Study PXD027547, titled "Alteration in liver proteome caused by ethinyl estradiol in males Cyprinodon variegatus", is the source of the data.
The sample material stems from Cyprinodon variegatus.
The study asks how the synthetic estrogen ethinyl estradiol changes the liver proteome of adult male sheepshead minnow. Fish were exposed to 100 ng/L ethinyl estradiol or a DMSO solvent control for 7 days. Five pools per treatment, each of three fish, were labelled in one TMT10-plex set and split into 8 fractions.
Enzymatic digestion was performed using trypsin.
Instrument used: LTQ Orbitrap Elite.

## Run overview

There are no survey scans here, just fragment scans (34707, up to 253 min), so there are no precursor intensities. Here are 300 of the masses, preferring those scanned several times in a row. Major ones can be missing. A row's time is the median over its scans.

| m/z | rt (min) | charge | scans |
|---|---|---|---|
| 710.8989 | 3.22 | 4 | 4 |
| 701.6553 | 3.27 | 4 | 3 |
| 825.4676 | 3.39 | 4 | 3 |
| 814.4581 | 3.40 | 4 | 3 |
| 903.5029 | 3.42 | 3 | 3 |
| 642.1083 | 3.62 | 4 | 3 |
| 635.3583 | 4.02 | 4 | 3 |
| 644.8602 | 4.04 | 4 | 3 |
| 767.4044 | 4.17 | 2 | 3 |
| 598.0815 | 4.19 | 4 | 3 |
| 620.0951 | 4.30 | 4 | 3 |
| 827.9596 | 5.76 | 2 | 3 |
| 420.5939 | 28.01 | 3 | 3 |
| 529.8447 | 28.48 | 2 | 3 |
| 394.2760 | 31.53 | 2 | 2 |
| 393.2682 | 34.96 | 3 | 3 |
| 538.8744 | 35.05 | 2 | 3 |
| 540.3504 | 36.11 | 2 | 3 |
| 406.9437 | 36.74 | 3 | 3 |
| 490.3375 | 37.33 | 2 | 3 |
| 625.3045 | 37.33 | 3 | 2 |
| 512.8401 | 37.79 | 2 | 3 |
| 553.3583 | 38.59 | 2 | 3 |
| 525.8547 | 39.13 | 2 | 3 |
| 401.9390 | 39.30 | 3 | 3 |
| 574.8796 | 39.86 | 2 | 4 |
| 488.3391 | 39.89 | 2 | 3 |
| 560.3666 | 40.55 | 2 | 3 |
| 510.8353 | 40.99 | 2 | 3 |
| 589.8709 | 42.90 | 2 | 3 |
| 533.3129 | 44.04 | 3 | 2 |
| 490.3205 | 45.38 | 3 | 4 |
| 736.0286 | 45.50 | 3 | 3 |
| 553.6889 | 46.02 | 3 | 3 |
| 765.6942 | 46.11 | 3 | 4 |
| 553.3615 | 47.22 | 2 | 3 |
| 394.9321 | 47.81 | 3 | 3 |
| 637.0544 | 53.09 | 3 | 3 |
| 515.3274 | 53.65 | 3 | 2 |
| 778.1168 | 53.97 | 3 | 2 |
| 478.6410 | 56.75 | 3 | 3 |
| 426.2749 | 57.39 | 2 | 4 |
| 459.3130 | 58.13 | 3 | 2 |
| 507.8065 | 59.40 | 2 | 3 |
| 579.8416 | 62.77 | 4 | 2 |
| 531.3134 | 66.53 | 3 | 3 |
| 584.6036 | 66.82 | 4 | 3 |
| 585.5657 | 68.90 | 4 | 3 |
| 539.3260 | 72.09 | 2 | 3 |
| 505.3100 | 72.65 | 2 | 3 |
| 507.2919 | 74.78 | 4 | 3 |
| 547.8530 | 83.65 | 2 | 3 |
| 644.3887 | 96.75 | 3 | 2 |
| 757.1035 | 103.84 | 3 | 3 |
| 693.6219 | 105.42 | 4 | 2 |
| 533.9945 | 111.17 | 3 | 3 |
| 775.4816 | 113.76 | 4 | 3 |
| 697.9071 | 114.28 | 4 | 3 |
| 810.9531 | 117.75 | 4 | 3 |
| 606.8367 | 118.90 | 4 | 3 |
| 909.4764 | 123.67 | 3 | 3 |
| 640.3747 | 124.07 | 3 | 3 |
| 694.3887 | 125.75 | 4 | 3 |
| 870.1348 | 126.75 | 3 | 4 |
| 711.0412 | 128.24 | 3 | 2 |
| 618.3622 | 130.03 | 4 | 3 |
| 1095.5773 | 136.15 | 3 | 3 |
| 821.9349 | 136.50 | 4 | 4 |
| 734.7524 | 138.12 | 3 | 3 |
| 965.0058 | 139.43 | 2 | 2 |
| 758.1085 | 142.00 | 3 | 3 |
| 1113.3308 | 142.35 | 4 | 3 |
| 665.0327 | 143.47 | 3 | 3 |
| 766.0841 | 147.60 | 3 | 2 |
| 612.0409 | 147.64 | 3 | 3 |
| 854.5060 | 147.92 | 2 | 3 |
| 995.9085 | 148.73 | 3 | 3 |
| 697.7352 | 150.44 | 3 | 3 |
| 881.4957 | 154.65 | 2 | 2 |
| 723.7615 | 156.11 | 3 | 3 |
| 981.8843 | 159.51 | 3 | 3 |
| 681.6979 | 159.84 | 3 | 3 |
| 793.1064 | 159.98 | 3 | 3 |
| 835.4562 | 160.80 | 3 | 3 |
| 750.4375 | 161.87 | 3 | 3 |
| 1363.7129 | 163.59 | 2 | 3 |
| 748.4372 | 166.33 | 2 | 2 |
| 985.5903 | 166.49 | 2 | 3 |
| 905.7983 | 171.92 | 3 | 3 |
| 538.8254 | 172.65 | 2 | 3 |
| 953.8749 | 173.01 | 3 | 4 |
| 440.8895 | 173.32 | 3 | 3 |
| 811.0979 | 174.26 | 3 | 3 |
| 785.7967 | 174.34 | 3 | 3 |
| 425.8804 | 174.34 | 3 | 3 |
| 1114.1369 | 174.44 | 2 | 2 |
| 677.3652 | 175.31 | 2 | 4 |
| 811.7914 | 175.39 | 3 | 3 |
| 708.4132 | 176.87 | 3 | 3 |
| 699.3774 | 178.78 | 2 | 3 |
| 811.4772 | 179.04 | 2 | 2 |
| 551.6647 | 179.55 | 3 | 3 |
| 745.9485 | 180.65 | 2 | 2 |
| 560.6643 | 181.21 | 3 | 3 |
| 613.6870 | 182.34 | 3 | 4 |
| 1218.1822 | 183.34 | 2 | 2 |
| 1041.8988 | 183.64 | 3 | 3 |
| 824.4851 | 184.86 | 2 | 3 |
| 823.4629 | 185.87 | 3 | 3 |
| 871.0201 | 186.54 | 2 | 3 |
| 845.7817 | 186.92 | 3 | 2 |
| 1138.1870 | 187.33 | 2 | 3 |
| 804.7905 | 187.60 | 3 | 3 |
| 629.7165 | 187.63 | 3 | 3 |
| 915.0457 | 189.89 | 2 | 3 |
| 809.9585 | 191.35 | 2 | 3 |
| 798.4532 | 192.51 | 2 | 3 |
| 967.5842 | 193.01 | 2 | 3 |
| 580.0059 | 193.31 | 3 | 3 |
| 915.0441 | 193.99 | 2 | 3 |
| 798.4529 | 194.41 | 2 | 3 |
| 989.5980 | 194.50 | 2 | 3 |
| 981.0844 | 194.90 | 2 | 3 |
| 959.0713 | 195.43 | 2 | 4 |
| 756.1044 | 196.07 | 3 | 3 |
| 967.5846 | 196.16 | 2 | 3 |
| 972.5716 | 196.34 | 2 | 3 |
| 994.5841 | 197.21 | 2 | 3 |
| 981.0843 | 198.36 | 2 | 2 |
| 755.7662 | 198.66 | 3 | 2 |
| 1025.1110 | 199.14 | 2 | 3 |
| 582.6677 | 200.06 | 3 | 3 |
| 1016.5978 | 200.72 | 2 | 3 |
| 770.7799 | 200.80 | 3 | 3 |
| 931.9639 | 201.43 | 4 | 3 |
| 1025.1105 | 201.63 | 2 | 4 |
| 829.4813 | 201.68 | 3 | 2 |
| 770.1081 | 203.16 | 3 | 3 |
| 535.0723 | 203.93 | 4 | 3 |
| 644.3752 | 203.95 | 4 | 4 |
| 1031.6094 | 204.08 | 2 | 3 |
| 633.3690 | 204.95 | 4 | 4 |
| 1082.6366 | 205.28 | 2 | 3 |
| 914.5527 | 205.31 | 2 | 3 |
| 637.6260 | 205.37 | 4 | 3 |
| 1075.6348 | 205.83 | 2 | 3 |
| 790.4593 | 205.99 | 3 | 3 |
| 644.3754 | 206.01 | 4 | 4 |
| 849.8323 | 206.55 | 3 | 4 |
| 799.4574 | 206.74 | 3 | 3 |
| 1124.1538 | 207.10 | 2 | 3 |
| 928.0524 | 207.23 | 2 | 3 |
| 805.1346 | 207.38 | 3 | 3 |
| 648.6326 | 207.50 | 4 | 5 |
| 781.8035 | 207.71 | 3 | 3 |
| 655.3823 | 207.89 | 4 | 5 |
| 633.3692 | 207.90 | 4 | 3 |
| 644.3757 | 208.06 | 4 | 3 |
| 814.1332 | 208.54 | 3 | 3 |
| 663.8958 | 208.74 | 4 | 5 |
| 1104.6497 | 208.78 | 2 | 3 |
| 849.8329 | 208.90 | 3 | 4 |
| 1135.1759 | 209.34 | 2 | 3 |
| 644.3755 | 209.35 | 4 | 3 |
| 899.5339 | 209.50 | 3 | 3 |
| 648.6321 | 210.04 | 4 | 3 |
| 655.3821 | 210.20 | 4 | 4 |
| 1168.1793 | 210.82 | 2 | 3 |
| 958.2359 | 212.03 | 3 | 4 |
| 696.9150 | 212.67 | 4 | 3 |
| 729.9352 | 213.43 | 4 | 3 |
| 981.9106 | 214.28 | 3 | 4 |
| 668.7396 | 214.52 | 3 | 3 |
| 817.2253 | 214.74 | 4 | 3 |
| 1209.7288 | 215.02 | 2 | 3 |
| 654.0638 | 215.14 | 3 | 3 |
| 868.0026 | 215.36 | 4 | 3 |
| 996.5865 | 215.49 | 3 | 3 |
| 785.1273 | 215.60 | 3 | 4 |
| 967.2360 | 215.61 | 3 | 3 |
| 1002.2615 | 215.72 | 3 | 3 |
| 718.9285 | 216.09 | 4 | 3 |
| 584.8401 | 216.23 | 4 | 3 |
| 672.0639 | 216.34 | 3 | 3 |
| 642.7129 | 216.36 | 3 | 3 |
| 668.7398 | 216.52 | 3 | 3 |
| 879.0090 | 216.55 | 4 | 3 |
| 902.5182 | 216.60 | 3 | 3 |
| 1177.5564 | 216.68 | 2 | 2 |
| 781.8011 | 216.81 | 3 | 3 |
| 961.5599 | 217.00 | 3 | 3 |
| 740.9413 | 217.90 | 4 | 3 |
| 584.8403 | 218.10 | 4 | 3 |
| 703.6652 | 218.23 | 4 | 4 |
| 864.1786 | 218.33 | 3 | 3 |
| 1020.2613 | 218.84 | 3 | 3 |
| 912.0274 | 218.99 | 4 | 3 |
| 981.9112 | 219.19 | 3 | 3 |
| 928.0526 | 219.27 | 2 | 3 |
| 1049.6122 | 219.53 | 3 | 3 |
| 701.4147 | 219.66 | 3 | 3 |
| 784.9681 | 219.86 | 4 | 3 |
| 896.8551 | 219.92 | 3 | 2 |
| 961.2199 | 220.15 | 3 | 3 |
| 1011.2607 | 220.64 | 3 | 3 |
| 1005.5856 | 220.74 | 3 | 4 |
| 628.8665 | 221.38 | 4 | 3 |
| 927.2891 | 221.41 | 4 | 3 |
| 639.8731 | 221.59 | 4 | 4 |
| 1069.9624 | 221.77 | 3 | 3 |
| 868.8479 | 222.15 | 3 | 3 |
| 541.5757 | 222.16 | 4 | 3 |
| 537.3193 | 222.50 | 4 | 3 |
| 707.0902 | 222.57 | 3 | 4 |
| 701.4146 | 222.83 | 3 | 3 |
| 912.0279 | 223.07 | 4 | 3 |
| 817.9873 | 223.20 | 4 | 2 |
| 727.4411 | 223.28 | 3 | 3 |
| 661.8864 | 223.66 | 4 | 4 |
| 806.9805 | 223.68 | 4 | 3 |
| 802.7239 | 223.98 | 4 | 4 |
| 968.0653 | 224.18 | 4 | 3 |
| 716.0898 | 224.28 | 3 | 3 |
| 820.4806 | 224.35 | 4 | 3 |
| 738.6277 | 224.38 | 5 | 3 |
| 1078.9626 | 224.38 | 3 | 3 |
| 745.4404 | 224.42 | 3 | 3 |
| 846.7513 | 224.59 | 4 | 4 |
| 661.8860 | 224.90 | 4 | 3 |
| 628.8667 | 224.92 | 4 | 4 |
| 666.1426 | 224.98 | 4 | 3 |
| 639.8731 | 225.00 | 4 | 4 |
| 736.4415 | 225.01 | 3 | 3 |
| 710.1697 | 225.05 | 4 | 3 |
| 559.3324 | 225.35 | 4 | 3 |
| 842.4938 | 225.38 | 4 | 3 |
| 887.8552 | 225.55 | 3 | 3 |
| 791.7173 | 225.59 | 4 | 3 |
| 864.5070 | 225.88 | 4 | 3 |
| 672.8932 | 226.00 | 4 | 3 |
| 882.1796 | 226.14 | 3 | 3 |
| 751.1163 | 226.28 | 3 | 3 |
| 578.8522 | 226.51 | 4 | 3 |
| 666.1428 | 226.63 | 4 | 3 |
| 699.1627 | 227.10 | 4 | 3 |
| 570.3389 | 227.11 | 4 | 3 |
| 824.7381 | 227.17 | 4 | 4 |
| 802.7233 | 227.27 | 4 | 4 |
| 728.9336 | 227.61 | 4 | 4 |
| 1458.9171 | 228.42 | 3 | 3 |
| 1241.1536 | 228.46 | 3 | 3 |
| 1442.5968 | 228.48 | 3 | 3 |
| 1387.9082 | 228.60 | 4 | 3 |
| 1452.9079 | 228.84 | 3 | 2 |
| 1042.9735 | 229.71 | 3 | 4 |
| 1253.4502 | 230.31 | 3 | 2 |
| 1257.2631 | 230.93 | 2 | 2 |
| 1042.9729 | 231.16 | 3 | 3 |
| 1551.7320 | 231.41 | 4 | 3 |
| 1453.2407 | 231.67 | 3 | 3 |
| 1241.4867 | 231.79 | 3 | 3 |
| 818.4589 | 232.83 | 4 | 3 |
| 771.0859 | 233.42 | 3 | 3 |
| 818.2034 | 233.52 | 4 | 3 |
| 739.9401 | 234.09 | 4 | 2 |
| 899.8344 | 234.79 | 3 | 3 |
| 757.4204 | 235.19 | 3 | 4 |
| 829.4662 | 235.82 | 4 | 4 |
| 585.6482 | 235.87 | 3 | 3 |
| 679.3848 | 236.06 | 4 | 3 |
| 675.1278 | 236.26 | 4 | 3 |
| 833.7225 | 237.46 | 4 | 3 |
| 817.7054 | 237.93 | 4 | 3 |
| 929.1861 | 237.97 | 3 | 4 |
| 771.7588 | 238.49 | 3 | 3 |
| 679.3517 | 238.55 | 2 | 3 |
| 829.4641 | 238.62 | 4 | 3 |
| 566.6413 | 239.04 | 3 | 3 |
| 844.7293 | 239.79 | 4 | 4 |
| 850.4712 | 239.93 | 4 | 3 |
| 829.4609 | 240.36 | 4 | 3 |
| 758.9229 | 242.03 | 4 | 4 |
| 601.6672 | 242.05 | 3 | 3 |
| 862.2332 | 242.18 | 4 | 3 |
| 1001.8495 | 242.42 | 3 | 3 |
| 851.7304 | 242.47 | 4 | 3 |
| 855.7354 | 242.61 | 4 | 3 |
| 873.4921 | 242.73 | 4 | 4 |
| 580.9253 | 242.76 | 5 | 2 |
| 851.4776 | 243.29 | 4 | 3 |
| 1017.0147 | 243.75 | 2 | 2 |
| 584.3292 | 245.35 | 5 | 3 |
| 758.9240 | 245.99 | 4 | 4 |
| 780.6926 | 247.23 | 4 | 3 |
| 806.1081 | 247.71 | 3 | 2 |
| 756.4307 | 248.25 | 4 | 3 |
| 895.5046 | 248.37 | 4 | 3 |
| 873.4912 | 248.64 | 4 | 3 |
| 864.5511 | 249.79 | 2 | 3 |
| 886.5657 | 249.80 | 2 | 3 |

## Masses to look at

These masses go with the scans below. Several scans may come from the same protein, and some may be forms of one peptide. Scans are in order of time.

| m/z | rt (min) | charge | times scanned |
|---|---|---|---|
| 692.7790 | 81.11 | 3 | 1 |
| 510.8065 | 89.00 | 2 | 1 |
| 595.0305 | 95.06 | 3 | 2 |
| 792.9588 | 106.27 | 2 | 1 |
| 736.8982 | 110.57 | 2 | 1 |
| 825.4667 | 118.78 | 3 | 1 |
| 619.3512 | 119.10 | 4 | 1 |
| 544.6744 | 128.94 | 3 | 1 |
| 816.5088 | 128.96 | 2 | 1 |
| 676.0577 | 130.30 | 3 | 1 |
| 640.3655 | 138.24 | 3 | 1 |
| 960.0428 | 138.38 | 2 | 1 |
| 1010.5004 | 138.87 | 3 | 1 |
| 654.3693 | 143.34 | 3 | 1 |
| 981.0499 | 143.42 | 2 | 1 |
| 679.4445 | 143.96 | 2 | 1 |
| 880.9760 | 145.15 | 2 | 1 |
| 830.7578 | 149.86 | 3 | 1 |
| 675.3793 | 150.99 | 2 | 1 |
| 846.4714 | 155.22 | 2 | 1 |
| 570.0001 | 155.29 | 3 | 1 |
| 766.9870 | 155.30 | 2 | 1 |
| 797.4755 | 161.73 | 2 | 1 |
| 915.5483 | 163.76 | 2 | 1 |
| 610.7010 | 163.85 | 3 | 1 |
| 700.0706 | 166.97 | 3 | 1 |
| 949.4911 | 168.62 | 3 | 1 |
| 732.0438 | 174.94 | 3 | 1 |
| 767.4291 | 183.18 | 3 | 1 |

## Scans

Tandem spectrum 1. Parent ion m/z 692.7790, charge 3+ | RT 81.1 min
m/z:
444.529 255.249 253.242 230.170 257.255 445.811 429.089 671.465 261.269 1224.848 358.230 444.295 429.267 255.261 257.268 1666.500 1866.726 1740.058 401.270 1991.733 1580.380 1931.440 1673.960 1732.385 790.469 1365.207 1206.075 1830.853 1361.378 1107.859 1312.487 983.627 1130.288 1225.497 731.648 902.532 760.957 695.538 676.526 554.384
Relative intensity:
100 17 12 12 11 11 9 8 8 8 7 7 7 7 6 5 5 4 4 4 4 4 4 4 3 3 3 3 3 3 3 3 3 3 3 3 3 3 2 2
Interpreted peaks: 671.465 = y_4, 1224.848 = y_7 +PVK(+229.16), 358.230 = b_1 +(+229.16)-Q, 429.267 = b_2 +A, 401.270 = a_2, 230.170 = whole tag
Leading candidate: (+229.16)-QAPQPTPVK(+229.16)PVVK(+229.16)
Estimated probability: 90%
Other contenders: none
Source protein: Host cell factor 1 (A0A3Q2DMP7)

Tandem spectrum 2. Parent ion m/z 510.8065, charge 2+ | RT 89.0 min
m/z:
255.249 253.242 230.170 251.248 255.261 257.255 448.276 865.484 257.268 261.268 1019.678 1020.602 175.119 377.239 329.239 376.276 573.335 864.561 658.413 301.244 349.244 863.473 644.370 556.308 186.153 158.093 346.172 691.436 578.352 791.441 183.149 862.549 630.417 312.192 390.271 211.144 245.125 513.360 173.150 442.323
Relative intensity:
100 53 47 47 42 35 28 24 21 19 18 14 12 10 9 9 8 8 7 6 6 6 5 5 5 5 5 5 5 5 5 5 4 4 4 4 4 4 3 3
Interpreted peaks: 175.119 = y_1 +R, 573.335 = y_5, 644.370 = y_6 +A, 377.239 = b_1 +(+229.16)-F, 448.276 = b_2 +A, 658.413 = b_4 +PL, 158.093 = y_1-NH3, 245.125 = y_2-NH3, 346.172 = y_3-NH3, 556.308 = y_5-NH3, 349.244 = a_1, 630.417 = a_4, 1020.602 = p, 230.170 = whole tag
Leading candidate: (+229.16)-FAPLTSR
Estimated probability: 95%
Other contenders: none
Source protein: Tubulin beta chain (A0A3Q2DJM2)

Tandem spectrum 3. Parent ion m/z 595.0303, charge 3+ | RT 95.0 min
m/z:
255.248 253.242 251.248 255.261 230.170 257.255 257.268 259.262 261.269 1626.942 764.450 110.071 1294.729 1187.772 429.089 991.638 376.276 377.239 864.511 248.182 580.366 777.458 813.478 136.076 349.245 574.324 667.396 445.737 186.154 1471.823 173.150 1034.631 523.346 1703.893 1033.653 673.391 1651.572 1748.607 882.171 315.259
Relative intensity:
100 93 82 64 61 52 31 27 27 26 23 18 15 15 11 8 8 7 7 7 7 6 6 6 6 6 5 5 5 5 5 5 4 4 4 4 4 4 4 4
Interpreted peaks: 376.276 = y_1 +K(+229.16), 523.346 = y_2 +F, 580.366 = y_3 +G, 667.396 = y_4 +S, 764.450 = y_5 +P, 377.239 = b_1 +(+229.16)-F, 349.245 = a_1, 230.170 = whole tag
Leading candidate: (+229.16)-FVGK(+229.16)EPSGFK(+229.16)
Estimated probability: 90%
Other contenders: none
Source protein: glutaminase (A0A3Q2EB62)

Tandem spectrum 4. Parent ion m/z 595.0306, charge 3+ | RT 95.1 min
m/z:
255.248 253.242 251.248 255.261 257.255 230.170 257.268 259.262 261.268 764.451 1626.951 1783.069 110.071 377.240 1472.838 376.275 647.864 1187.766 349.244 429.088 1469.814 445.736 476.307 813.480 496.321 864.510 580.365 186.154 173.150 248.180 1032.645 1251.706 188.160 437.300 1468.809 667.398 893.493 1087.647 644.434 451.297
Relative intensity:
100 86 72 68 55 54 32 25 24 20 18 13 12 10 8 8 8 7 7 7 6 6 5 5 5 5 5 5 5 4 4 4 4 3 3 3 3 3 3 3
The same precursor as scan 3 and at about the same time. The peaks in common include scan 3's b_1, y_1, y_3, y_4 and y_5.
Interpreted peaks: 376.275 = y_1 +K(+229.16), 580.365 = y_3 +GF, 667.398 = y_4 +S, 764.451 = y_5 +P, 893.493 = y_6 +E, 377.240 = b_1 +(+229.16)-F, 476.307 = b_2 +V, 349.244 = a_1, 1783.069 = p, 230.170 = whole tag
Leading candidate: (+229.16)-FVGK(+229.16)EPSGFK(+229.16)
Estimated probability: 90%
Other contenders: none
Source protein: glutaminase (A0A3Q2EB62)

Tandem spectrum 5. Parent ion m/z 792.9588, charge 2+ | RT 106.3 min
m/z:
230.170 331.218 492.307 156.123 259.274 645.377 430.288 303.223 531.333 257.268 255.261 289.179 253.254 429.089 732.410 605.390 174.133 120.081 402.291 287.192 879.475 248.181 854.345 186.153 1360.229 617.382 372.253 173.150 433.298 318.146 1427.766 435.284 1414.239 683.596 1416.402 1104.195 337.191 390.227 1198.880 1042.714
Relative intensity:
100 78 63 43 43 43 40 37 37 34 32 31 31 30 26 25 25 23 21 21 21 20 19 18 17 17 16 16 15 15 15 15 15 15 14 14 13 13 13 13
Interpreted peaks: none made
Leading candidate: no reliable match

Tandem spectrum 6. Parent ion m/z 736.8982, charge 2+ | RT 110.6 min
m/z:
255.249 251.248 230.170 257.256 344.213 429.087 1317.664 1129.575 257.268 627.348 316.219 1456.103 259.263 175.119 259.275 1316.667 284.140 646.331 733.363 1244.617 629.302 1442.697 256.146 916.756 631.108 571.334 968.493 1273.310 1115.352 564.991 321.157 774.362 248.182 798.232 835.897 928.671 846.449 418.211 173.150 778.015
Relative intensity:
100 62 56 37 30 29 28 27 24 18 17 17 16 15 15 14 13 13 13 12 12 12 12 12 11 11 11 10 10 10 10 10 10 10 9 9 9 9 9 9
Interpreted peaks: 175.119 = y_1 +R, 646.331 = y_6, 733.363 = y_7 +S, 846.449 = y_8 +L, 1129.575 = y_10 +PW, 344.213 = b_1 +(+229.16)-N, 627.348 = b_3 +PW, 321.157 = y_2-NH3, 418.211 = y_3-NH3, 629.302 = y_6-NH3, 316.219 = a_1, 230.170 = whole tag
Leading candidate: (+229.16)-NPWLSGPGPYR
Estimated probability: 90%
Other contenders: none
Source protein: C-type lectin domain family 4 member A-like (A0A3Q2GC08)

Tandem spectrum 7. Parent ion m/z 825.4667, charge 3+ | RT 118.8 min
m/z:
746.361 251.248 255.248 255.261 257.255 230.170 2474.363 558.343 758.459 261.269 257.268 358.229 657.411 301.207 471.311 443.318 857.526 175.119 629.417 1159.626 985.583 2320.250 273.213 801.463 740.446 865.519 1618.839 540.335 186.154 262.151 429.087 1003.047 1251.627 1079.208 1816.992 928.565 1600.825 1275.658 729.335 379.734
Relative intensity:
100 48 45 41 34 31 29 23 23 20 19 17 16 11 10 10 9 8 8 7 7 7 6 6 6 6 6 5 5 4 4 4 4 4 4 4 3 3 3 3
Interpreted peaks: 175.119 = y_1 +R, 262.151 = y_2 +S, 746.361 = y_6, 1275.658 = y_9 +GK(+229.16)D, 301.207 = b_1 +(+229.16)-A, 358.229 = b_2 +G, 471.311 = b_3 +I, 558.343 = b_4 +S, 657.411 = b_5 +V, 758.459 = b_6 +T, 857.526 = b_7 +V, 928.565 = b_8 +A, 985.583 = b_9 +G, 729.335 = y_6-NH3, 1600.825 = y_13-NH3, 540.335 = b_4-H2O, 740.446 = b_6-H2O, 273.213 = a_1, 443.318 = a_3, 629.417 = a_5, 2474.363 = p, 230.170 = whole tag
Leading candidate: (+229.16)-AGISVTVAGLTGK(+229.16)DPVQC(+57.02)SR
Estimated probability: 99%
Other contenders: none
Source protein: protein deglycase (A0A3Q2CVU6)

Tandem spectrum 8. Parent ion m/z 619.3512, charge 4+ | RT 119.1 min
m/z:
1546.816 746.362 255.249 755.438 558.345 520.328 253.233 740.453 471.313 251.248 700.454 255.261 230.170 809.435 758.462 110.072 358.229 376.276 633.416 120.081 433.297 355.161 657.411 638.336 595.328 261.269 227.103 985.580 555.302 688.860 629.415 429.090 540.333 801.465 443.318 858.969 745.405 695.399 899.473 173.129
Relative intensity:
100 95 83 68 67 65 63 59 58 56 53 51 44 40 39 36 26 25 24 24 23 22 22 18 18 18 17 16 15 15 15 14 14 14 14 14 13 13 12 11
The same neutral mass as scan 7, at another charge and at about the same time. Recurring here: that scan's b_2, b_3, b_4, b_5, b_6, b_9 and y_6.
Interpreted peaks: 746.362 = y_6, 638.336 = y_9(2+) +GK(+229.16)D, 688.860 = y_10(2+) +T, 745.405 = y_11(2+) +L, 1546.816 = y_12 +G, 809.435 = y_13(2+) +A, 858.969 = y_14(2+) +V, 358.229 = b_2 +(+229.16)-AG, 471.313 = b_3 +I, 558.345 = b_4 +S, 657.411 = b_5 +V, 758.462 = b_6 +T, 985.580 = b_9 +VAG, 540.333 = b_4-H2O, 740.453 = b_6-H2O, 443.318 = a_3, 629.415 = a_5, 230.170 = whole tag
Leading candidate: (+229.16)-AGISVTVAGLTGK(+229.16)DPVQC(+57.02)SR
Estimated probability: 99%
Other contenders: none
Source protein: protein deglycase (A0A3Q2CVU6)

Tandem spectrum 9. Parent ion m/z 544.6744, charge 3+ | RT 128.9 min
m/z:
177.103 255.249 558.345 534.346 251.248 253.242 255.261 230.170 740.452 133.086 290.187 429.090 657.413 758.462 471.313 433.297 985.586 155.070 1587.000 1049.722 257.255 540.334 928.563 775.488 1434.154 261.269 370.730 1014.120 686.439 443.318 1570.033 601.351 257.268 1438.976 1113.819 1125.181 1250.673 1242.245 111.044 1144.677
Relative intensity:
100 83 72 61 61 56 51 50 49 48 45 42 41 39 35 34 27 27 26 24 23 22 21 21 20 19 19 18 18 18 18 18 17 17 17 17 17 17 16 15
Against scan 8, the neutral mass is about 842.37 Da lighter. Recurring here: scan 8's b_3, b_4, b_5, b_6 and b_9.
Interpreted peaks: 433.297 = y_2 +GK(+229.16), 534.346 = y_3 +T, 775.488 = y_6 +AGL, 471.313 = b_3 +(+229.16)-AGI, 558.345 = b_4 +S, 657.413 = b_5 +V, 758.462 = b_6 +T, 928.563 = b_8 +VA, 985.586 = b_9 +G, 686.439 = y_5-H2O, 1144.677 = y_10-NH3, 540.334 = b_4-H2O, 740.452 = b_6-H2O, 443.318 = a_3, 230.170 = whole tag
Leading candidate: (+229.16)-AGISVTVAGLTGK(+229.16)
Estimated probability: 99%
Other contenders: none
Source protein: protein deglycase (A0A3Q2CVU6)

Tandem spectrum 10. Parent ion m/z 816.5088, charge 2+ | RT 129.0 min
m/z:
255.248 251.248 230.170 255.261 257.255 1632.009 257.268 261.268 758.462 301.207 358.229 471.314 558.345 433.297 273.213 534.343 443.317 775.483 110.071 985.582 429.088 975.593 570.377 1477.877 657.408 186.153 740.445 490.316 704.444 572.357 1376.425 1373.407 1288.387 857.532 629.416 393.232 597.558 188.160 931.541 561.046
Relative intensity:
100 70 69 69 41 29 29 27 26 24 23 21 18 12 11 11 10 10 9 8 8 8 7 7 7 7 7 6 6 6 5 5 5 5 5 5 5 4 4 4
Same neutral mass as scan 9, at another charge and at about the same time. Recurring here: scan 9's b_3, b_4, b_5, b_6, b_9, y_2, y_3 and y_6.
Interpreted peaks: 433.297 = y_2 +GK(+229.16), 534.343 = y_3 +T, 704.444 = y_5 +GL, 775.483 = y_6 +A, 975.593 = y_8 +TV, 301.207 = b_1 +(+229.16)-A, 358.229 = b_2 +G, 471.314 = b_3 +I, 558.345 = b_4 +S, 657.408 = b_5 +V, 758.462 = b_6 +T, 857.532 = b_7 +V, 985.582 = b_9 +AG, 629.416 = y_4-H2O, 572.357 = y_10-H2O(2+), 740.445 = b_6-H2O, 273.213 = a_1, 443.317 = a_3, 1632.009 = p, 230.170 = whole tag
Leading candidate: (+229.16)-AGISVTVAGLTGK(+229.16)
Estimated probability: 99%
Other contenders: none
Source protein: protein deglycase (A0A3Q2CVU6)

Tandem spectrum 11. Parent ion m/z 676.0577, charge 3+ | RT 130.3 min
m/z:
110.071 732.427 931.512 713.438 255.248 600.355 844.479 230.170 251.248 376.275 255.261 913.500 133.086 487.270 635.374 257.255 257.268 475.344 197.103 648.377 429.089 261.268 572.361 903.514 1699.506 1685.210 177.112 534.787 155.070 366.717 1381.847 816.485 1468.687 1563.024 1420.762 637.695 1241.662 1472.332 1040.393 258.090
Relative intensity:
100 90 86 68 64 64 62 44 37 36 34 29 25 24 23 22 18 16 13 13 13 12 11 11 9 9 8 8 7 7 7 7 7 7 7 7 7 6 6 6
Interpreted peaks: 376.275 = y_1 +K(+229.16), 475.344 = y_2 +V, 635.374 = y_3 +C(+57.02), 732.427 = y_4 +P, 366.717 = y_4(2+), 487.270 = b_2 +(+229.16)-EQ, 600.355 = b_3 +I, 713.438 = b_4 +I, 844.479 = b_5 +M, 931.512 = b_6 +S, 534.787 = b_7(2+) +H, 913.500 = b_6-H2O, 572.361 = a_3, 816.485 = a_5, 903.514 = a_6, 258.090 = int. PC(+57.02), 110.071 = imm(H), 230.170 = whole tag
Leading candidate: (+229.16)-EQIIMSHILPC(+57.02)VK(+229.16)
Estimated probability: 99%
Other contenders: none
Source protein: Protein phosphatase 2, regulatory subunit A, beta a (A0A3Q2EBT7)

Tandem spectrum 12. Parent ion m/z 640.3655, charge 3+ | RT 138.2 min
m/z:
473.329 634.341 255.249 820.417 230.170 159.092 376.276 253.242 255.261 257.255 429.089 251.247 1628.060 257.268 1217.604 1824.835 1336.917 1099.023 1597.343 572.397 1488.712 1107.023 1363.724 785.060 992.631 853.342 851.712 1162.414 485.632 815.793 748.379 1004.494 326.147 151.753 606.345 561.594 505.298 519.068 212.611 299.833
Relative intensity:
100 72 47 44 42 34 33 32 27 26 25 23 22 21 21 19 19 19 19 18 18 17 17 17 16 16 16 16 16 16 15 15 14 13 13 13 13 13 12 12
Interpreted peaks: 376.276 = y_1 +K(+229.16), 473.329 = y_2 +P, 572.397 = y_3 +V, 505.298 = b_3 +(+229.16)-FGA, 634.341 = b_4 +E, 820.417 = b_5 +W, 606.345 = a_4, 159.092 = imm(W), 230.170 = whole tag
Leading candidate: (+229.16)-FGAEWAQNTIVPK(+229.16)
Estimated probability: 99%
Other contenders: none
Source protein: Protein phosphatase 2, regulatory subunit A, beta a (A0A3Q2EBT7)

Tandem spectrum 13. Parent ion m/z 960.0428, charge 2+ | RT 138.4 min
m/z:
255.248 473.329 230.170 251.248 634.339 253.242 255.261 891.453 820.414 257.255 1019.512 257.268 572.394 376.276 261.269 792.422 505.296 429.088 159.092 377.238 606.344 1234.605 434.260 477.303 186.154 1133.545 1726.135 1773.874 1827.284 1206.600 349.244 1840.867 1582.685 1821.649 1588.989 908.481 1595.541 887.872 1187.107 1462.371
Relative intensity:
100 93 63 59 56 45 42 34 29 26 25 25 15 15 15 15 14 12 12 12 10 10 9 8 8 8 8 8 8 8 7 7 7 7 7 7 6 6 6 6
The same neutral mass as scan 12, at another charge and at about the same time. Recurring here: scan 12's b_3, b_4, b_5, y_1, y_2 and y_3.
Interpreted peaks: 376.276 = y_1 +K(+229.16), 473.329 = y_2 +P, 572.394 = y_3 +V, 377.238 = b_1 +(+229.16)-F, 434.260 = b_2 +G, 505.296 = b_3 +A, 634.339 = b_4 +E, 820.414 = b_5 +W, 891.453 = b_6 +A, 1019.512 = b_7 +Q, 1133.545 = b_8 +N, 1234.605 = b_9 +T, 349.244 = a_1, 477.303 = a_3, 606.344 = a_4, 792.422 = a_5, 159.092 = imm(W), 230.170 = whole tag
Leading candidate: (+229.16)-FGAEWAQNTIVPK(+229.16)
Estimated probability: 99%
Other contenders: none
Source protein: Protein phosphatase 2, regulatory subunit A, beta a (A0A3Q2EBT7)

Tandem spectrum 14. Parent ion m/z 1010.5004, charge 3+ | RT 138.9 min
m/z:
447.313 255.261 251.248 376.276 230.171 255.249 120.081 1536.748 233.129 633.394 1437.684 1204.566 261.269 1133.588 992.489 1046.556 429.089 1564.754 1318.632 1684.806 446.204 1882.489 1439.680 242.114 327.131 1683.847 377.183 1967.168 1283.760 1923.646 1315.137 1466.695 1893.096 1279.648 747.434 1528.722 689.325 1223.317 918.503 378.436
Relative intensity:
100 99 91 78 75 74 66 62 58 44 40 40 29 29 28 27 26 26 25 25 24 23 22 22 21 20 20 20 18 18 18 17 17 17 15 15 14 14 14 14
Interpreted peaks: 376.276 = y_1 +K(+229.16), 447.313 = y_2 +A, 633.394 = y_3 +W, 747.434 = y_4 +N, 918.503 = y_6 +GN, 1046.556 = y_8 +GA, 1133.588 = y_9 +S, 242.114 = b_3 +SGP, 689.325 = b_7, 992.489 = b_9 +FR, 1204.566 = b_11 +PD, 1318.632 = b_12 +N, 1564.754 = b_14 +FV, 327.131 = int. PDN, 446.204 = int. PYGQ, 120.081 = imm(F), 230.171 = whole tag
Leading candidate: SGPYGQVFRPDNFVFGQSGAGNNWAK(+229.16)
Estimated probability: 99%
Other contenders: none
Source protein: Tubulin beta chain (A0A3Q2DJM2)

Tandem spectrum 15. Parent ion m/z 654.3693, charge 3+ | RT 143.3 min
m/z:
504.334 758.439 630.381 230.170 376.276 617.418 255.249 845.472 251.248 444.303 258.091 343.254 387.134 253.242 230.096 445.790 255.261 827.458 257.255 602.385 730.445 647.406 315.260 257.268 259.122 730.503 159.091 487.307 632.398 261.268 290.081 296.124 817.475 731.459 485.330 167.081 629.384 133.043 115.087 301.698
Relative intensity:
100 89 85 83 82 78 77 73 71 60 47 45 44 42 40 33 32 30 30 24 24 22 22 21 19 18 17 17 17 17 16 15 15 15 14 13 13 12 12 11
Interpreted peaks: 376.276 = y_1 +K(+229.16), 504.334 = y_2 +Q, 617.418 = y_3 +L, 730.503 = y_4 +I, 343.254 = b_1 +(+229.16)-I, 444.303 = b_2 +T, 630.381 = b_3 +W, 758.439 = b_4 +Q, 845.472 = b_5 +S, 487.307 = y_2-NH3, 827.458 = b_5-H2O, 315.260 = a_1, 602.385 = a_3, 730.445 = a_4, 817.475 = a_5, 230.096 = int. PC(+57.02)-CO, 258.091 = int. PC(+57.02), 290.081 = int. C(+57.02)E, 387.134 = int. PC(+57.02)E, 133.043 = imm(C(cam)), 159.091 = imm(W), 230.170 = whole tag
Leading candidate: (+229.16)-ITWQSPC(+57.02)EILQK(+229.16)
Estimated probability: 99%
Other contenders: none
Source protein: Malonyl-CoA decarboxylase, mitochondrial (A0A3Q2GGW0)

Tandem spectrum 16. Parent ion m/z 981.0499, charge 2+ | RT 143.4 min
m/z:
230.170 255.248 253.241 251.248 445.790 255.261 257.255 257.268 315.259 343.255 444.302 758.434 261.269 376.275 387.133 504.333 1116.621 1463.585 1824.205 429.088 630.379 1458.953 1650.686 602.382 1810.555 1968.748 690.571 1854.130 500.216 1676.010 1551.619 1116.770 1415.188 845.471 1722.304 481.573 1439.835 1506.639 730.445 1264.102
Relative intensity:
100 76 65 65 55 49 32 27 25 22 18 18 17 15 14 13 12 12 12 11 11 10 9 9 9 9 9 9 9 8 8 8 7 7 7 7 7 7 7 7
The same neutral mass as scan 15, in a different charge state and at about the same time. The peaks in common include that scan's b_1, b_2, b_3, b_4, b_5, y_1 and y_2.
Interpreted peaks: 376.275 = y_1 +K(+229.16), 504.333 = y_2 +Q, 1116.621 = y_7, 343.255 = b_1 +(+229.16)-I, 444.302 = b_2 +T, 630.379 = b_3 +W, 758.434 = b_4 +Q, 845.471 = b_5 +S, 315.259 = a_1, 602.382 = a_3, 730.445 = a_4, 230.170 = whole tag
Leading candidate: (+229.16)-ITWQSPC(+57.02)EILQK(+229.16)
Estimated probability: 99%
Other contenders: none
Source protein: Malonyl-CoA decarboxylase, mitochondrial (A0A3Q2GGW0)

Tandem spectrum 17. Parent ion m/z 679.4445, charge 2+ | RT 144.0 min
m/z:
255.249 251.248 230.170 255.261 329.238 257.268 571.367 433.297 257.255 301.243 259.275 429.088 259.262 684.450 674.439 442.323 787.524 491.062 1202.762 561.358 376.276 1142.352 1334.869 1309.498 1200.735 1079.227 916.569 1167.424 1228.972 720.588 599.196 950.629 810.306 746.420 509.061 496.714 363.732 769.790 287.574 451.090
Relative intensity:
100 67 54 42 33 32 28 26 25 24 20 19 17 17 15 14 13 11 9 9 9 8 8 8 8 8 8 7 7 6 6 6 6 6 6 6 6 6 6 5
Interpreted peaks: 376.276 = y_1 +K(+229.16), 433.297 = y_2 +G, 561.358 = y_3 +Q, 674.439 = y_4 +L, 787.524 = y_5 +L, 916.569 = y_6 +E, 329.238 = b_1 +(+229.16)-V, 442.323 = b_2 +L, 571.367 = b_3 +E, 684.450 = b_4 +L, 301.243 = a_1, 230.170 = whole tag
Leading candidate: (+229.16)-VLELLQGK(+229.16)
Estimated probability: 99%
Other contenders: none
Source protein: Alanyl-tRNA synthetase domain containing 1 (A0A3Q2ED27)

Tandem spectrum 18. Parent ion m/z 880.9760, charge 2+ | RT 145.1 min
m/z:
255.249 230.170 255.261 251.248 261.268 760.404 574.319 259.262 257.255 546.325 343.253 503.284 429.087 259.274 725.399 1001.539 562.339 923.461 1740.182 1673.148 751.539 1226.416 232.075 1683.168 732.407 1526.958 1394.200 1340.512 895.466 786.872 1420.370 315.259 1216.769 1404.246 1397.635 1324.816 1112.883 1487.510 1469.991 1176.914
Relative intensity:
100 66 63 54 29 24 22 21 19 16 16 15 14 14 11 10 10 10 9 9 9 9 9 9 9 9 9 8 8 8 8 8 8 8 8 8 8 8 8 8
Interpreted peaks: 562.339 = y_3 +GEK(+229.16), 725.399 = y_4 +Y, 1001.539 = y_6 +YL, 343.253 = b_1 +(+229.16)-L, 503.284 = b_2 +C(+57.02), 574.319 = b_3 +A, 760.404 = b_4 +W, 923.461 = b_5 +Y, 315.259 = a_1, 546.325 = a_3, 732.407 = a_4, 895.466 = a_5, 230.170 = whole tag
Leading candidate: (+229.16)-LC(+57.02)AWYLYGEK(+229.16)
Estimated probability: 99%
Other contenders: none
Source protein: Malonyl-CoA decarboxylase, mitochondrial (A0A3Q2GGW0)

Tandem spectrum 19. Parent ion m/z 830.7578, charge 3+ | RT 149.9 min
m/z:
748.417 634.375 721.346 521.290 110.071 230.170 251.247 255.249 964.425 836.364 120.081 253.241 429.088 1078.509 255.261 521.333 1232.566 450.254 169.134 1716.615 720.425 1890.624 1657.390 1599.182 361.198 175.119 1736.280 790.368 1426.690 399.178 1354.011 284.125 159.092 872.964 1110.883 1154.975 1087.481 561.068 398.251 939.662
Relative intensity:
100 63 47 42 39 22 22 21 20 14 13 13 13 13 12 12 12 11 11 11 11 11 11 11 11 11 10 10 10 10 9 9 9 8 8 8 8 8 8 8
Interpreted peaks: 175.119 = y_1 +R, 361.198 = y_2 +W, 721.346 = y_6, 836.364 = y_7 +N(+0.98), 964.425 = y_8 +Q, 450.254 = b_2 +(+229.16)-GY, 521.290 = b_3 +A, 634.375 = b_4 +L, 748.417 = b_5 +N, 720.425 = a_5, 399.178 = int. NFH, 110.071 = imm(H), 120.081 = imm(F), 159.092 = imm(W), 230.170 = whole tag
Leading candidate: (+229.16)-GYALNPVANFHLQN(+0.98)GATMWR
Estimated probability: 80%
Other contenders: anything else (20%)
Source protein: Malonyl-CoA decarboxylase, mitochondrial (A0A3Q2GGW0), if the peptide is right

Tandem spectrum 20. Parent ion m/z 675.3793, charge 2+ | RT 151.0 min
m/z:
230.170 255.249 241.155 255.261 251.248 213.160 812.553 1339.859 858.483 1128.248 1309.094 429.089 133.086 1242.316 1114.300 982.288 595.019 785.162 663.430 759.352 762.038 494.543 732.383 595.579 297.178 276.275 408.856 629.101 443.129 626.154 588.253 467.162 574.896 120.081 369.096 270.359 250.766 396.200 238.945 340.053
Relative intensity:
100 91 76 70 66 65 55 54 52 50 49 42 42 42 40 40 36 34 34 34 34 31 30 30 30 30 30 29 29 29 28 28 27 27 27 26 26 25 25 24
Interpreted peaks: none made
Leading candidate: no reliable match

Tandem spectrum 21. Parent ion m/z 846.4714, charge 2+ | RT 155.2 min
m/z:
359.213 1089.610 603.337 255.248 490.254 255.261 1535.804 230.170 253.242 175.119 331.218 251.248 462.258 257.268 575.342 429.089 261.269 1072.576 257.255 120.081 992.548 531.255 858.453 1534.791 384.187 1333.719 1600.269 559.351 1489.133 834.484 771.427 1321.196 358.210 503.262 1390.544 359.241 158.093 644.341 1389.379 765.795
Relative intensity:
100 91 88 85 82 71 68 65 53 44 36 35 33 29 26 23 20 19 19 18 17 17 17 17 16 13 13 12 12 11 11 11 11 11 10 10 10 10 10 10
Interpreted peaks: 175.119 = y_1 +R, 359.241 = y_3 +AL, 559.351 = y_5 +IS, 834.484 = y_7 +QF, 992.548 = y_9 +AS, 1089.610 = y_10 +P, 359.213 = b_1 +(+229.16)-E, 490.254 = b_2 +M, 603.337 = b_3 +I, 771.427 = b_5 +PA, 858.453 = b_6 +S, 158.093 = y_1-NH3, 1072.576 = y_10-NH3, 331.218 = a_1, 462.258 = a_2, 575.342 = a_3, 384.187 = int. PASQ, 531.255 = int. PASQF, 644.341 = int. PASQFI, 120.081 = imm(F), 230.170 = whole tag
Leading candidate: (+229.16)-EMIPASQFISALR
Estimated probability: 99%
Other contenders: none
Source protein: glutaminase (A0A3Q2EB62)

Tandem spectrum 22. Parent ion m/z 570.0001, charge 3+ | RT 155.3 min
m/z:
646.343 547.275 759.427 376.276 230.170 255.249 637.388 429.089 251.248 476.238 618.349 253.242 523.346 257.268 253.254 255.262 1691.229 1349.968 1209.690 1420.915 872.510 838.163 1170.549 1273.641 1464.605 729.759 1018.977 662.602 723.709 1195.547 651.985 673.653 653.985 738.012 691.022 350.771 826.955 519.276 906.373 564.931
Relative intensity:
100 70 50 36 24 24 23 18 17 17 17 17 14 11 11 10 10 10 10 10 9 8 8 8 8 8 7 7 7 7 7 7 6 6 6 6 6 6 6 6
Interpreted peaks: 376.276 = y_1 +K(+229.16), 523.346 = y_2 +F, 637.388 = y_3 +N, 476.238 = b_2 +(+229.16)-DM, 547.275 = b_3 +A, 646.343 = b_4 +V, 759.427 = b_5 +L, 872.510 = b_6 +I, 519.276 = a_3, 618.349 = a_4, 230.170 = whole tag
Leading candidate: (+229.16)-DMAVLIAQNFK(+229.16)
Estimated probability: 99%
Other contenders: none
Source protein: Alanyl-tRNA synthetase domain containing 1 (A0A3Q2ED27)

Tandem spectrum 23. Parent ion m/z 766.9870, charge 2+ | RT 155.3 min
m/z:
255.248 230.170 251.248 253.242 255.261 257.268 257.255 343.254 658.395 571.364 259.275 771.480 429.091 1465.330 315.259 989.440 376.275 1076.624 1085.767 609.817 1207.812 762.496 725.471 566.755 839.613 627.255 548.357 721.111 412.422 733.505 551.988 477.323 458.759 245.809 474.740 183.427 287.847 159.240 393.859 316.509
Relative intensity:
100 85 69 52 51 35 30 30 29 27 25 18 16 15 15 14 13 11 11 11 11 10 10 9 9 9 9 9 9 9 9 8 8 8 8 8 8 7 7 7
Interpreted peaks: 376.275 = y_1 +K(+229.16), 477.323 = y_2 +T, 548.357 = y_3 +A, 762.496 = y_5 +LT, 343.254 = b_1 +(+229.16)-I, 571.364 = b_3 +ID, 658.395 = b_4 +S, 771.480 = b_5 +I, 315.259 = a_1, 230.170 = whole tag
Leading candidate: (+229.16)-IIDSILTATK(+229.16)
Estimated probability: 99%
Other contenders: none
Source protein: Lactosylceramide alpha-2,3-sialyltransferase (A0A3Q2C959)

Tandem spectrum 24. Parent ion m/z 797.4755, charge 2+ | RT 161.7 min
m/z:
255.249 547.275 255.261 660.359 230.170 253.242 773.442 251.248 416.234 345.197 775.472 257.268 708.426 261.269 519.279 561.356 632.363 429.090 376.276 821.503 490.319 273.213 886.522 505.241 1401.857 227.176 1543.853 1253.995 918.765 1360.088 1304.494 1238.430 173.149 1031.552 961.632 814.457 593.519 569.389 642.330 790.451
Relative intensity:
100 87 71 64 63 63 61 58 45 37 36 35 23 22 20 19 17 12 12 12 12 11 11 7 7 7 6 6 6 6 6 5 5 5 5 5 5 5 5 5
Interpreted peaks: 376.276 = y_1 +K(+229.16), 490.319 = y_2 +N, 561.356 = y_3 +A, 708.426 = y_4 +F, 821.503 = y_5 +I, 345.197 = b_1 +(+229.16)-D, 416.234 = b_2 +A, 547.275 = b_3 +M, 660.359 = b_4 +I, 773.442 = b_5 +L, 886.522 = b_6 +I, 519.279 = a_3, 632.363 = a_4, 227.176 = int. IL, 230.170 = whole tag
Leading candidate: (+229.16)-DAMILIFANK(+229.16)
Estimated probability: 99%
Other contenders: none
Source protein: ADP-ribosylation factor 6b (A0A3Q2DGM1)

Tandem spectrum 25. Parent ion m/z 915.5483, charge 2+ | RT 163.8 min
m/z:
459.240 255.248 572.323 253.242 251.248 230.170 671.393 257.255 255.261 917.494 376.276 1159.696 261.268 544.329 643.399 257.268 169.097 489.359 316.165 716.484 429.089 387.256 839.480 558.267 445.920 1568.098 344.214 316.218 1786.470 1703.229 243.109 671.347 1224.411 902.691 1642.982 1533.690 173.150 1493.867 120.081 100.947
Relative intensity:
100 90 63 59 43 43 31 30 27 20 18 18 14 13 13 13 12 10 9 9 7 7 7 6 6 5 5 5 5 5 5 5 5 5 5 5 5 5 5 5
Interpreted peaks: 376.276 = y_1 +K(+229.16), 489.359 = y_2 +L, 716.484 = y_4 +NL, 1159.696 = y_8, 344.214 = b_1 +(+229.16)-N, 459.240 = b_2 +D, 572.323 = b_3 +L, 671.393 = b_4 +V, 839.480 = b_6 +PA, 316.218 = a_1, 544.329 = a_3, 643.399 = a_4, 316.165 = int. PAF, 558.267 = int. PAFQN, 671.347 = int. PAFQNL, 120.081 = imm(F), 230.170 = whole tag
Leading candidate: (+229.16)-NDLVPAFQNLLK(+229.16)
Estimated probability: 99%
Other contenders: none
Source protein: Protein phosphatase 2, regulatory subunit A, beta a (A0A3Q2EBT7)

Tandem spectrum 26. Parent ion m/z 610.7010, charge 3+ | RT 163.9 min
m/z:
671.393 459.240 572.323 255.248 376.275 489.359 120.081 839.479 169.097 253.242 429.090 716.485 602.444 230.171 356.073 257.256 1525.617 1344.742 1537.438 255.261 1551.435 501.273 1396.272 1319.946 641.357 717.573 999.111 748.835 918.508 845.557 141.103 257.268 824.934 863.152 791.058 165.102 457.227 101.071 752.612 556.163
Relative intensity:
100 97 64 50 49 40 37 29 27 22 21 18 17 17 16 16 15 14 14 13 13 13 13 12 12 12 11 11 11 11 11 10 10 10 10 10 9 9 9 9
The same neutral mass as scan 25, at another charge and at about the same time. Recurring here: that scan's b_2, b_3, b_4, b_6, y_1, y_2 and y_4.
Interpreted peaks: 376.275 = y_1 +K(+229.16), 489.359 = y_2 +L, 602.444 = y_3 +L, 716.485 = y_4 +N, 459.240 = b_2 +(+229.16)-ND, 572.323 = b_3 +L, 671.393 = b_4 +V, 839.479 = b_6 +PA, 141.103 = int. PA-CO, 169.097 = int. PA, 101.071 = imm(Q), 120.081 = imm(F), 230.171 = whole tag
Leading candidate: (+229.16)-NDLVPAFQNLLK(+229.16)
Estimated probability: 99%
Other contenders: none
Source protein: Protein phosphatase 2, regulatory subunit A, beta a (A0A3Q2EBT7)

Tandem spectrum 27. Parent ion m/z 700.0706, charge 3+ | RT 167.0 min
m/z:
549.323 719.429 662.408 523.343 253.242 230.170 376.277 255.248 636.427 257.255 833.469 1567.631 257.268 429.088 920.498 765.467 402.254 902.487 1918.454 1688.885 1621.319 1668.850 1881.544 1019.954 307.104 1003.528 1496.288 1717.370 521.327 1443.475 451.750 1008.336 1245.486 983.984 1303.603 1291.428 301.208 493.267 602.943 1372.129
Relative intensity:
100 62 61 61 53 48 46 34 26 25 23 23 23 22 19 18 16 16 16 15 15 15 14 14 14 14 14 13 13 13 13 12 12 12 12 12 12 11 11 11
Interpreted peaks: 376.277 = y_1 +K(+229.16), 523.343 = y_2 +F, 636.427 = y_3 +L, 765.467 = y_4 +E, 301.208 = b_1 +(+229.16)-A, 402.254 = b_2 +T, 549.323 = b_3 +F, 662.408 = b_4 +I, 719.429 = b_5 +G, 833.469 = b_6 +N, 920.498 = b_7 +S, 902.487 = b_7-H2O, 1003.528 = b_8-H2O, 521.327 = a_3, 230.170 = whole tag
Leading candidate: (+229.16)-ATFIGNSTAIQELFK(+229.16)
Estimated probability: 99%
Other contenders: none
Source protein: Tubulin beta chain (A0A3Q2DJM2)

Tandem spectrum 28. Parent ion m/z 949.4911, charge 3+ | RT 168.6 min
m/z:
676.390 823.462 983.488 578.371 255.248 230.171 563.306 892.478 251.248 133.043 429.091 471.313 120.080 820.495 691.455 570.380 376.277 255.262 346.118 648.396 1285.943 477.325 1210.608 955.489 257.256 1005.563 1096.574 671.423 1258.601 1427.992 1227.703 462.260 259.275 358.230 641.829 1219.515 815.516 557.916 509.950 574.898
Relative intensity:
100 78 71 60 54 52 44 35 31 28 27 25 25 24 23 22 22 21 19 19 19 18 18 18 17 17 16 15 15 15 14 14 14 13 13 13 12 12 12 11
Interpreted peaks: 376.277 = y_1 +K(+229.16), 477.325 = y_2 +T, 578.371 = y_3 +T, 691.455 = y_4 +I, 820.495 = y_5 +E, 1005.563 = y_7 +GQ, 462.260 = b_2 +(+229.16)-MT, 563.306 = b_3 +T, 676.390 = b_4 +L, 823.462 = b_5 +F, 983.488 = b_6 +C(+57.02), 1096.574 = b_7 +I, 1210.608 = b_8 +N, 648.396 = a_4, 955.489 = a_6, 346.118 = int. C(+57.02)GQ, 120.080 = imm(F), 133.043 = imm(C(cam)), 230.171 = whole tag
Leading candidate: (+229.16)-MTTLFC(+57.02)INALSEAC(+57.02)GQEITTK(+229.16)
Estimated probability: 99%
Other contenders: none
Source protein: Protein phosphatase 2, regulatory subunit A, beta a (A0A3Q2EBT7)

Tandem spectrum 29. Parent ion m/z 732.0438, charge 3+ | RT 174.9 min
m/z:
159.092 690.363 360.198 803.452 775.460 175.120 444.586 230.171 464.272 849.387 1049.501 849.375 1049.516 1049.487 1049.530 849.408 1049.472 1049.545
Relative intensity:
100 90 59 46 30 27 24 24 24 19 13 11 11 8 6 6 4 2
Interpreted peaks: 175.120 = y_1 +R, 360.198 = y_3 +GQ, 849.387 = y_7, 1049.501 = y_9 +SL, 464.272 = b_2 +(+229.16)-FS, 690.363 = b_4 +PE, 803.452 = b_5 +L, 159.092 = imm(W), 230.171 = whole tag
Leading candidate: (+229.16)-FSPELWGVSLC(+57.02)TIDGQR
Estimated probability: 90%
Other contenders: none
Source protein: glutaminase (A0A3Q2EB62)

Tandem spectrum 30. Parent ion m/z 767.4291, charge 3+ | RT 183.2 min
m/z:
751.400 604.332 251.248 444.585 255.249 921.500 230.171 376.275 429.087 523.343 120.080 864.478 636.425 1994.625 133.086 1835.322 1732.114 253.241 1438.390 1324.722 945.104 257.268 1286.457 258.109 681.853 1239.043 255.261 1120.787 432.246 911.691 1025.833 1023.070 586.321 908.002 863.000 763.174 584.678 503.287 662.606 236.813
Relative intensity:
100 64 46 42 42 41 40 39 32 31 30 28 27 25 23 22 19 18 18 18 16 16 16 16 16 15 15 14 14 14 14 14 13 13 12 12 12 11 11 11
Against scan 27, this peptide measures about 202.08 Da heavier. Recurring here: scan 27's y_1, y_2 and y_3. Shifted by that mass: that scan's b_1 to 503.287 (b_3 here), b_2 to 604.332 (b_4 here), b_3 to 751.400 (b_5 here), b_4 to 864.478 (b_6 here), b_5 to 921.500 (b_7 here).
Interpreted peaks: 376.275 = y_1 +K(+229.16), 523.343 = y_2 +F, 636.425 = y_3 +L, 432.246 = b_2 +(+229.16)-MA, 503.287 = b_3 +A, 604.332 = b_4 +T, 751.400 = b_5 +F, 864.478 = b_6 +I, 921.500 = b_7 +G, 586.321 = b_4-H2O, 258.109 = int. QE, 120.080 = imm(F), 230.171 = whole tag
Leading candidate: (+229.16)-MAATFIGNSTAIQELFK(+229.16)
Estimated probability: 99%
Other contenders: none
Source protein: Tubulin beta chain (A0A3Q2DJM2)

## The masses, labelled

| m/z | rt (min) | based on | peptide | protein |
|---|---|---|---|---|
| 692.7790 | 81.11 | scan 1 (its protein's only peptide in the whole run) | (+229.16)-QAPQPTPVK(+229.16)PVVK(+229.16) | Host cell factor 1 (A0A3Q2DMP7) (rests on one peptide) |
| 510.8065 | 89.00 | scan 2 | (+229.16)-FAPLTSR | Tubulin beta chain (A0A3Q2DJM2) |
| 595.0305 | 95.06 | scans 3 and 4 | (+229.16)-FVGK(+229.16)EPSGFK(+229.16) | glutaminase (A0A3Q2EB62) |
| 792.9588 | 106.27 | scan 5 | unassigned | - |
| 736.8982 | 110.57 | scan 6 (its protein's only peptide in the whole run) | (+229.16)-NPWLSGPGPYR | C-type lectin domain family 4 member A-like (A0A3Q2GC08) (rests on one peptide) |
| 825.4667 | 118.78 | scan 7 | (+229.16)-AGISVTVAGLTGK(+229.16)DPVQC(+57.02)SR | protein deglycase (A0A3Q2CVU6) |
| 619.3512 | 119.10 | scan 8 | (+229.16)-AGISVTVAGLTGK(+229.16)DPVQC(+57.02)SR | protein deglycase (A0A3Q2CVU6) |
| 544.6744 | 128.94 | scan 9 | (+229.16)-AGISVTVAGLTGK(+229.16) | protein deglycase (A0A3Q2CVU6) |
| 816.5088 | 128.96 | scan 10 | (+229.16)-AGISVTVAGLTGK(+229.16) | protein deglycase (A0A3Q2CVU6) |
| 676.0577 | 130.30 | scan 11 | (+229.16)-EQIIMSHILPC(+57.02)VK(+229.16) | Protein phosphatase 2, regulatory subunit A, beta a (A0A3Q2EBT7) |
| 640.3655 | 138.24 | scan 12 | (+229.16)-FGAEWAQNTIVPK(+229.16) | Protein phosphatase 2, regulatory subunit A, beta a (A0A3Q2EBT7) |
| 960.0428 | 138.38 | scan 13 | (+229.16)-FGAEWAQNTIVPK(+229.16) | Protein phosphatase 2, regulatory subunit A, beta a (A0A3Q2EBT7) |
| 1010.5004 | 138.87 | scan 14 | SGPYGQVFRPDNFVFGQSGAGNNWAK(+229.16) | Tubulin beta chain (A0A3Q2DJM2) |
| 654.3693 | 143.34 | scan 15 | (+229.16)-ITWQSPC(+57.02)EILQK(+229.16) | Malonyl-CoA decarboxylase, mitochondrial (A0A3Q2GGW0) |
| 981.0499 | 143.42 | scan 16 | (+229.16)-ITWQSPC(+57.02)EILQK(+229.16) | Malonyl-CoA decarboxylase, mitochondrial (A0A3Q2GGW0) |
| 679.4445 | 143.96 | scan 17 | (+229.16)-VLELLQGK(+229.16) | Alanyl-tRNA synthetase domain containing 1 (A0A3Q2ED27) |
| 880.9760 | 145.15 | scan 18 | (+229.16)-LC(+57.02)AWYLYGEK(+229.16) | Malonyl-CoA decarboxylase, mitochondrial (A0A3Q2GGW0) |
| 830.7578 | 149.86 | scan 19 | (+229.16)-GYALNPVANFHLQN(+0.98)GATMWR (uncertain) | Malonyl-CoA decarboxylase, mitochondrial (A0A3Q2GGW0), if the peptide is right |
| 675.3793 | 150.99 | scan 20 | unassigned | - |
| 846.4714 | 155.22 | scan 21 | (+229.16)-EMIPASQFISALR | glutaminase (A0A3Q2EB62) |
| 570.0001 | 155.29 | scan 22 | (+229.16)-DMAVLIAQNFK(+229.16) | Alanyl-tRNA synthetase domain containing 1 (A0A3Q2ED27) |
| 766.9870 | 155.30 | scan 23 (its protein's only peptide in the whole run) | (+229.16)-IIDSILTATK(+229.16) | Lactosylceramide alpha-2,3-sialyltransferase (A0A3Q2C959) (rests on one peptide) |
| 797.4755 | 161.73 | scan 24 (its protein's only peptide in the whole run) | (+229.16)-DAMILIFANK(+229.16) | ADP-ribosylation factor 6b (A0A3Q2DGM1) (rests on one peptide) |
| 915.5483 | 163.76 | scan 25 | (+229.16)-NDLVPAFQNLLK(+229.16) | Protein phosphatase 2, regulatory subunit A, beta a (A0A3Q2EBT7) |
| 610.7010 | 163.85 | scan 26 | (+229.16)-NDLVPAFQNLLK(+229.16) | Protein phosphatase 2, regulatory subunit A, beta a (A0A3Q2EBT7) |
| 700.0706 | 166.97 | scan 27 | (+229.16)-ATFIGNSTAIQELFK(+229.16) | Tubulin beta chain (A0A3Q2DJM2) |
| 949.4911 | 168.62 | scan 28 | (+229.16)-MTTLFC(+57.02)INALSEAC(+57.02)GQEITTK(+229.16) | Protein phosphatase 2, regulatory subunit A, beta a (A0A3Q2EBT7) |
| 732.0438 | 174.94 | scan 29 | (+229.16)-FSPELWGVSLC(+57.02)TIDGQR | glutaminase (A0A3Q2EB62) |
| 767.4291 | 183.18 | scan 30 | (+229.16)-MAATFIGNSTAIQELFK(+229.16) | Tubulin beta chain (A0A3Q2DJM2) |

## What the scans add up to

- Scans 2, 14, 27 and 30: 4 peptides of Tubulin beta chain (A0A3Q2DJM2). These scans cover residues 78-103, 270-276 and 363-379 of its 445 residues.
- Scans 3, 4, 21 and 29: 3 peptides of glutaminase (A0A3Q2EB62). These scans cover residues 88-100, 192-208 and 244-253 of its 605 residues.
- Scans 7, 8, 9 and 10: 2 peptides of protein deglycase (A0A3Q2CVU6). These scans cover residues 29-48 of its 189 residues.
- Scans 11, 12, 13, 25, 26 and 28: 4 peptides of Protein phosphatase 2, regulatory subunit A, beta a (A0A3Q2EBT7). These scans cover residues 281-292, 319-331, 473-485 and 499-519 of its 589 residues.
- Scans 15, 16 and 18: 2 peptides of Malonyl-CoA decarboxylase, mitochondrial (A0A3Q2GGW0). These scans cover residues 206-217 and 412-421 of its 504 residues. Scan 19 may belong here too.
- Scans 17 and 22: 2 peptides of Alanyl-tRNA synthetase domain containing 1 (A0A3Q2ED27). These scans cover residues 294-304 and 368-375 of its 412 residues.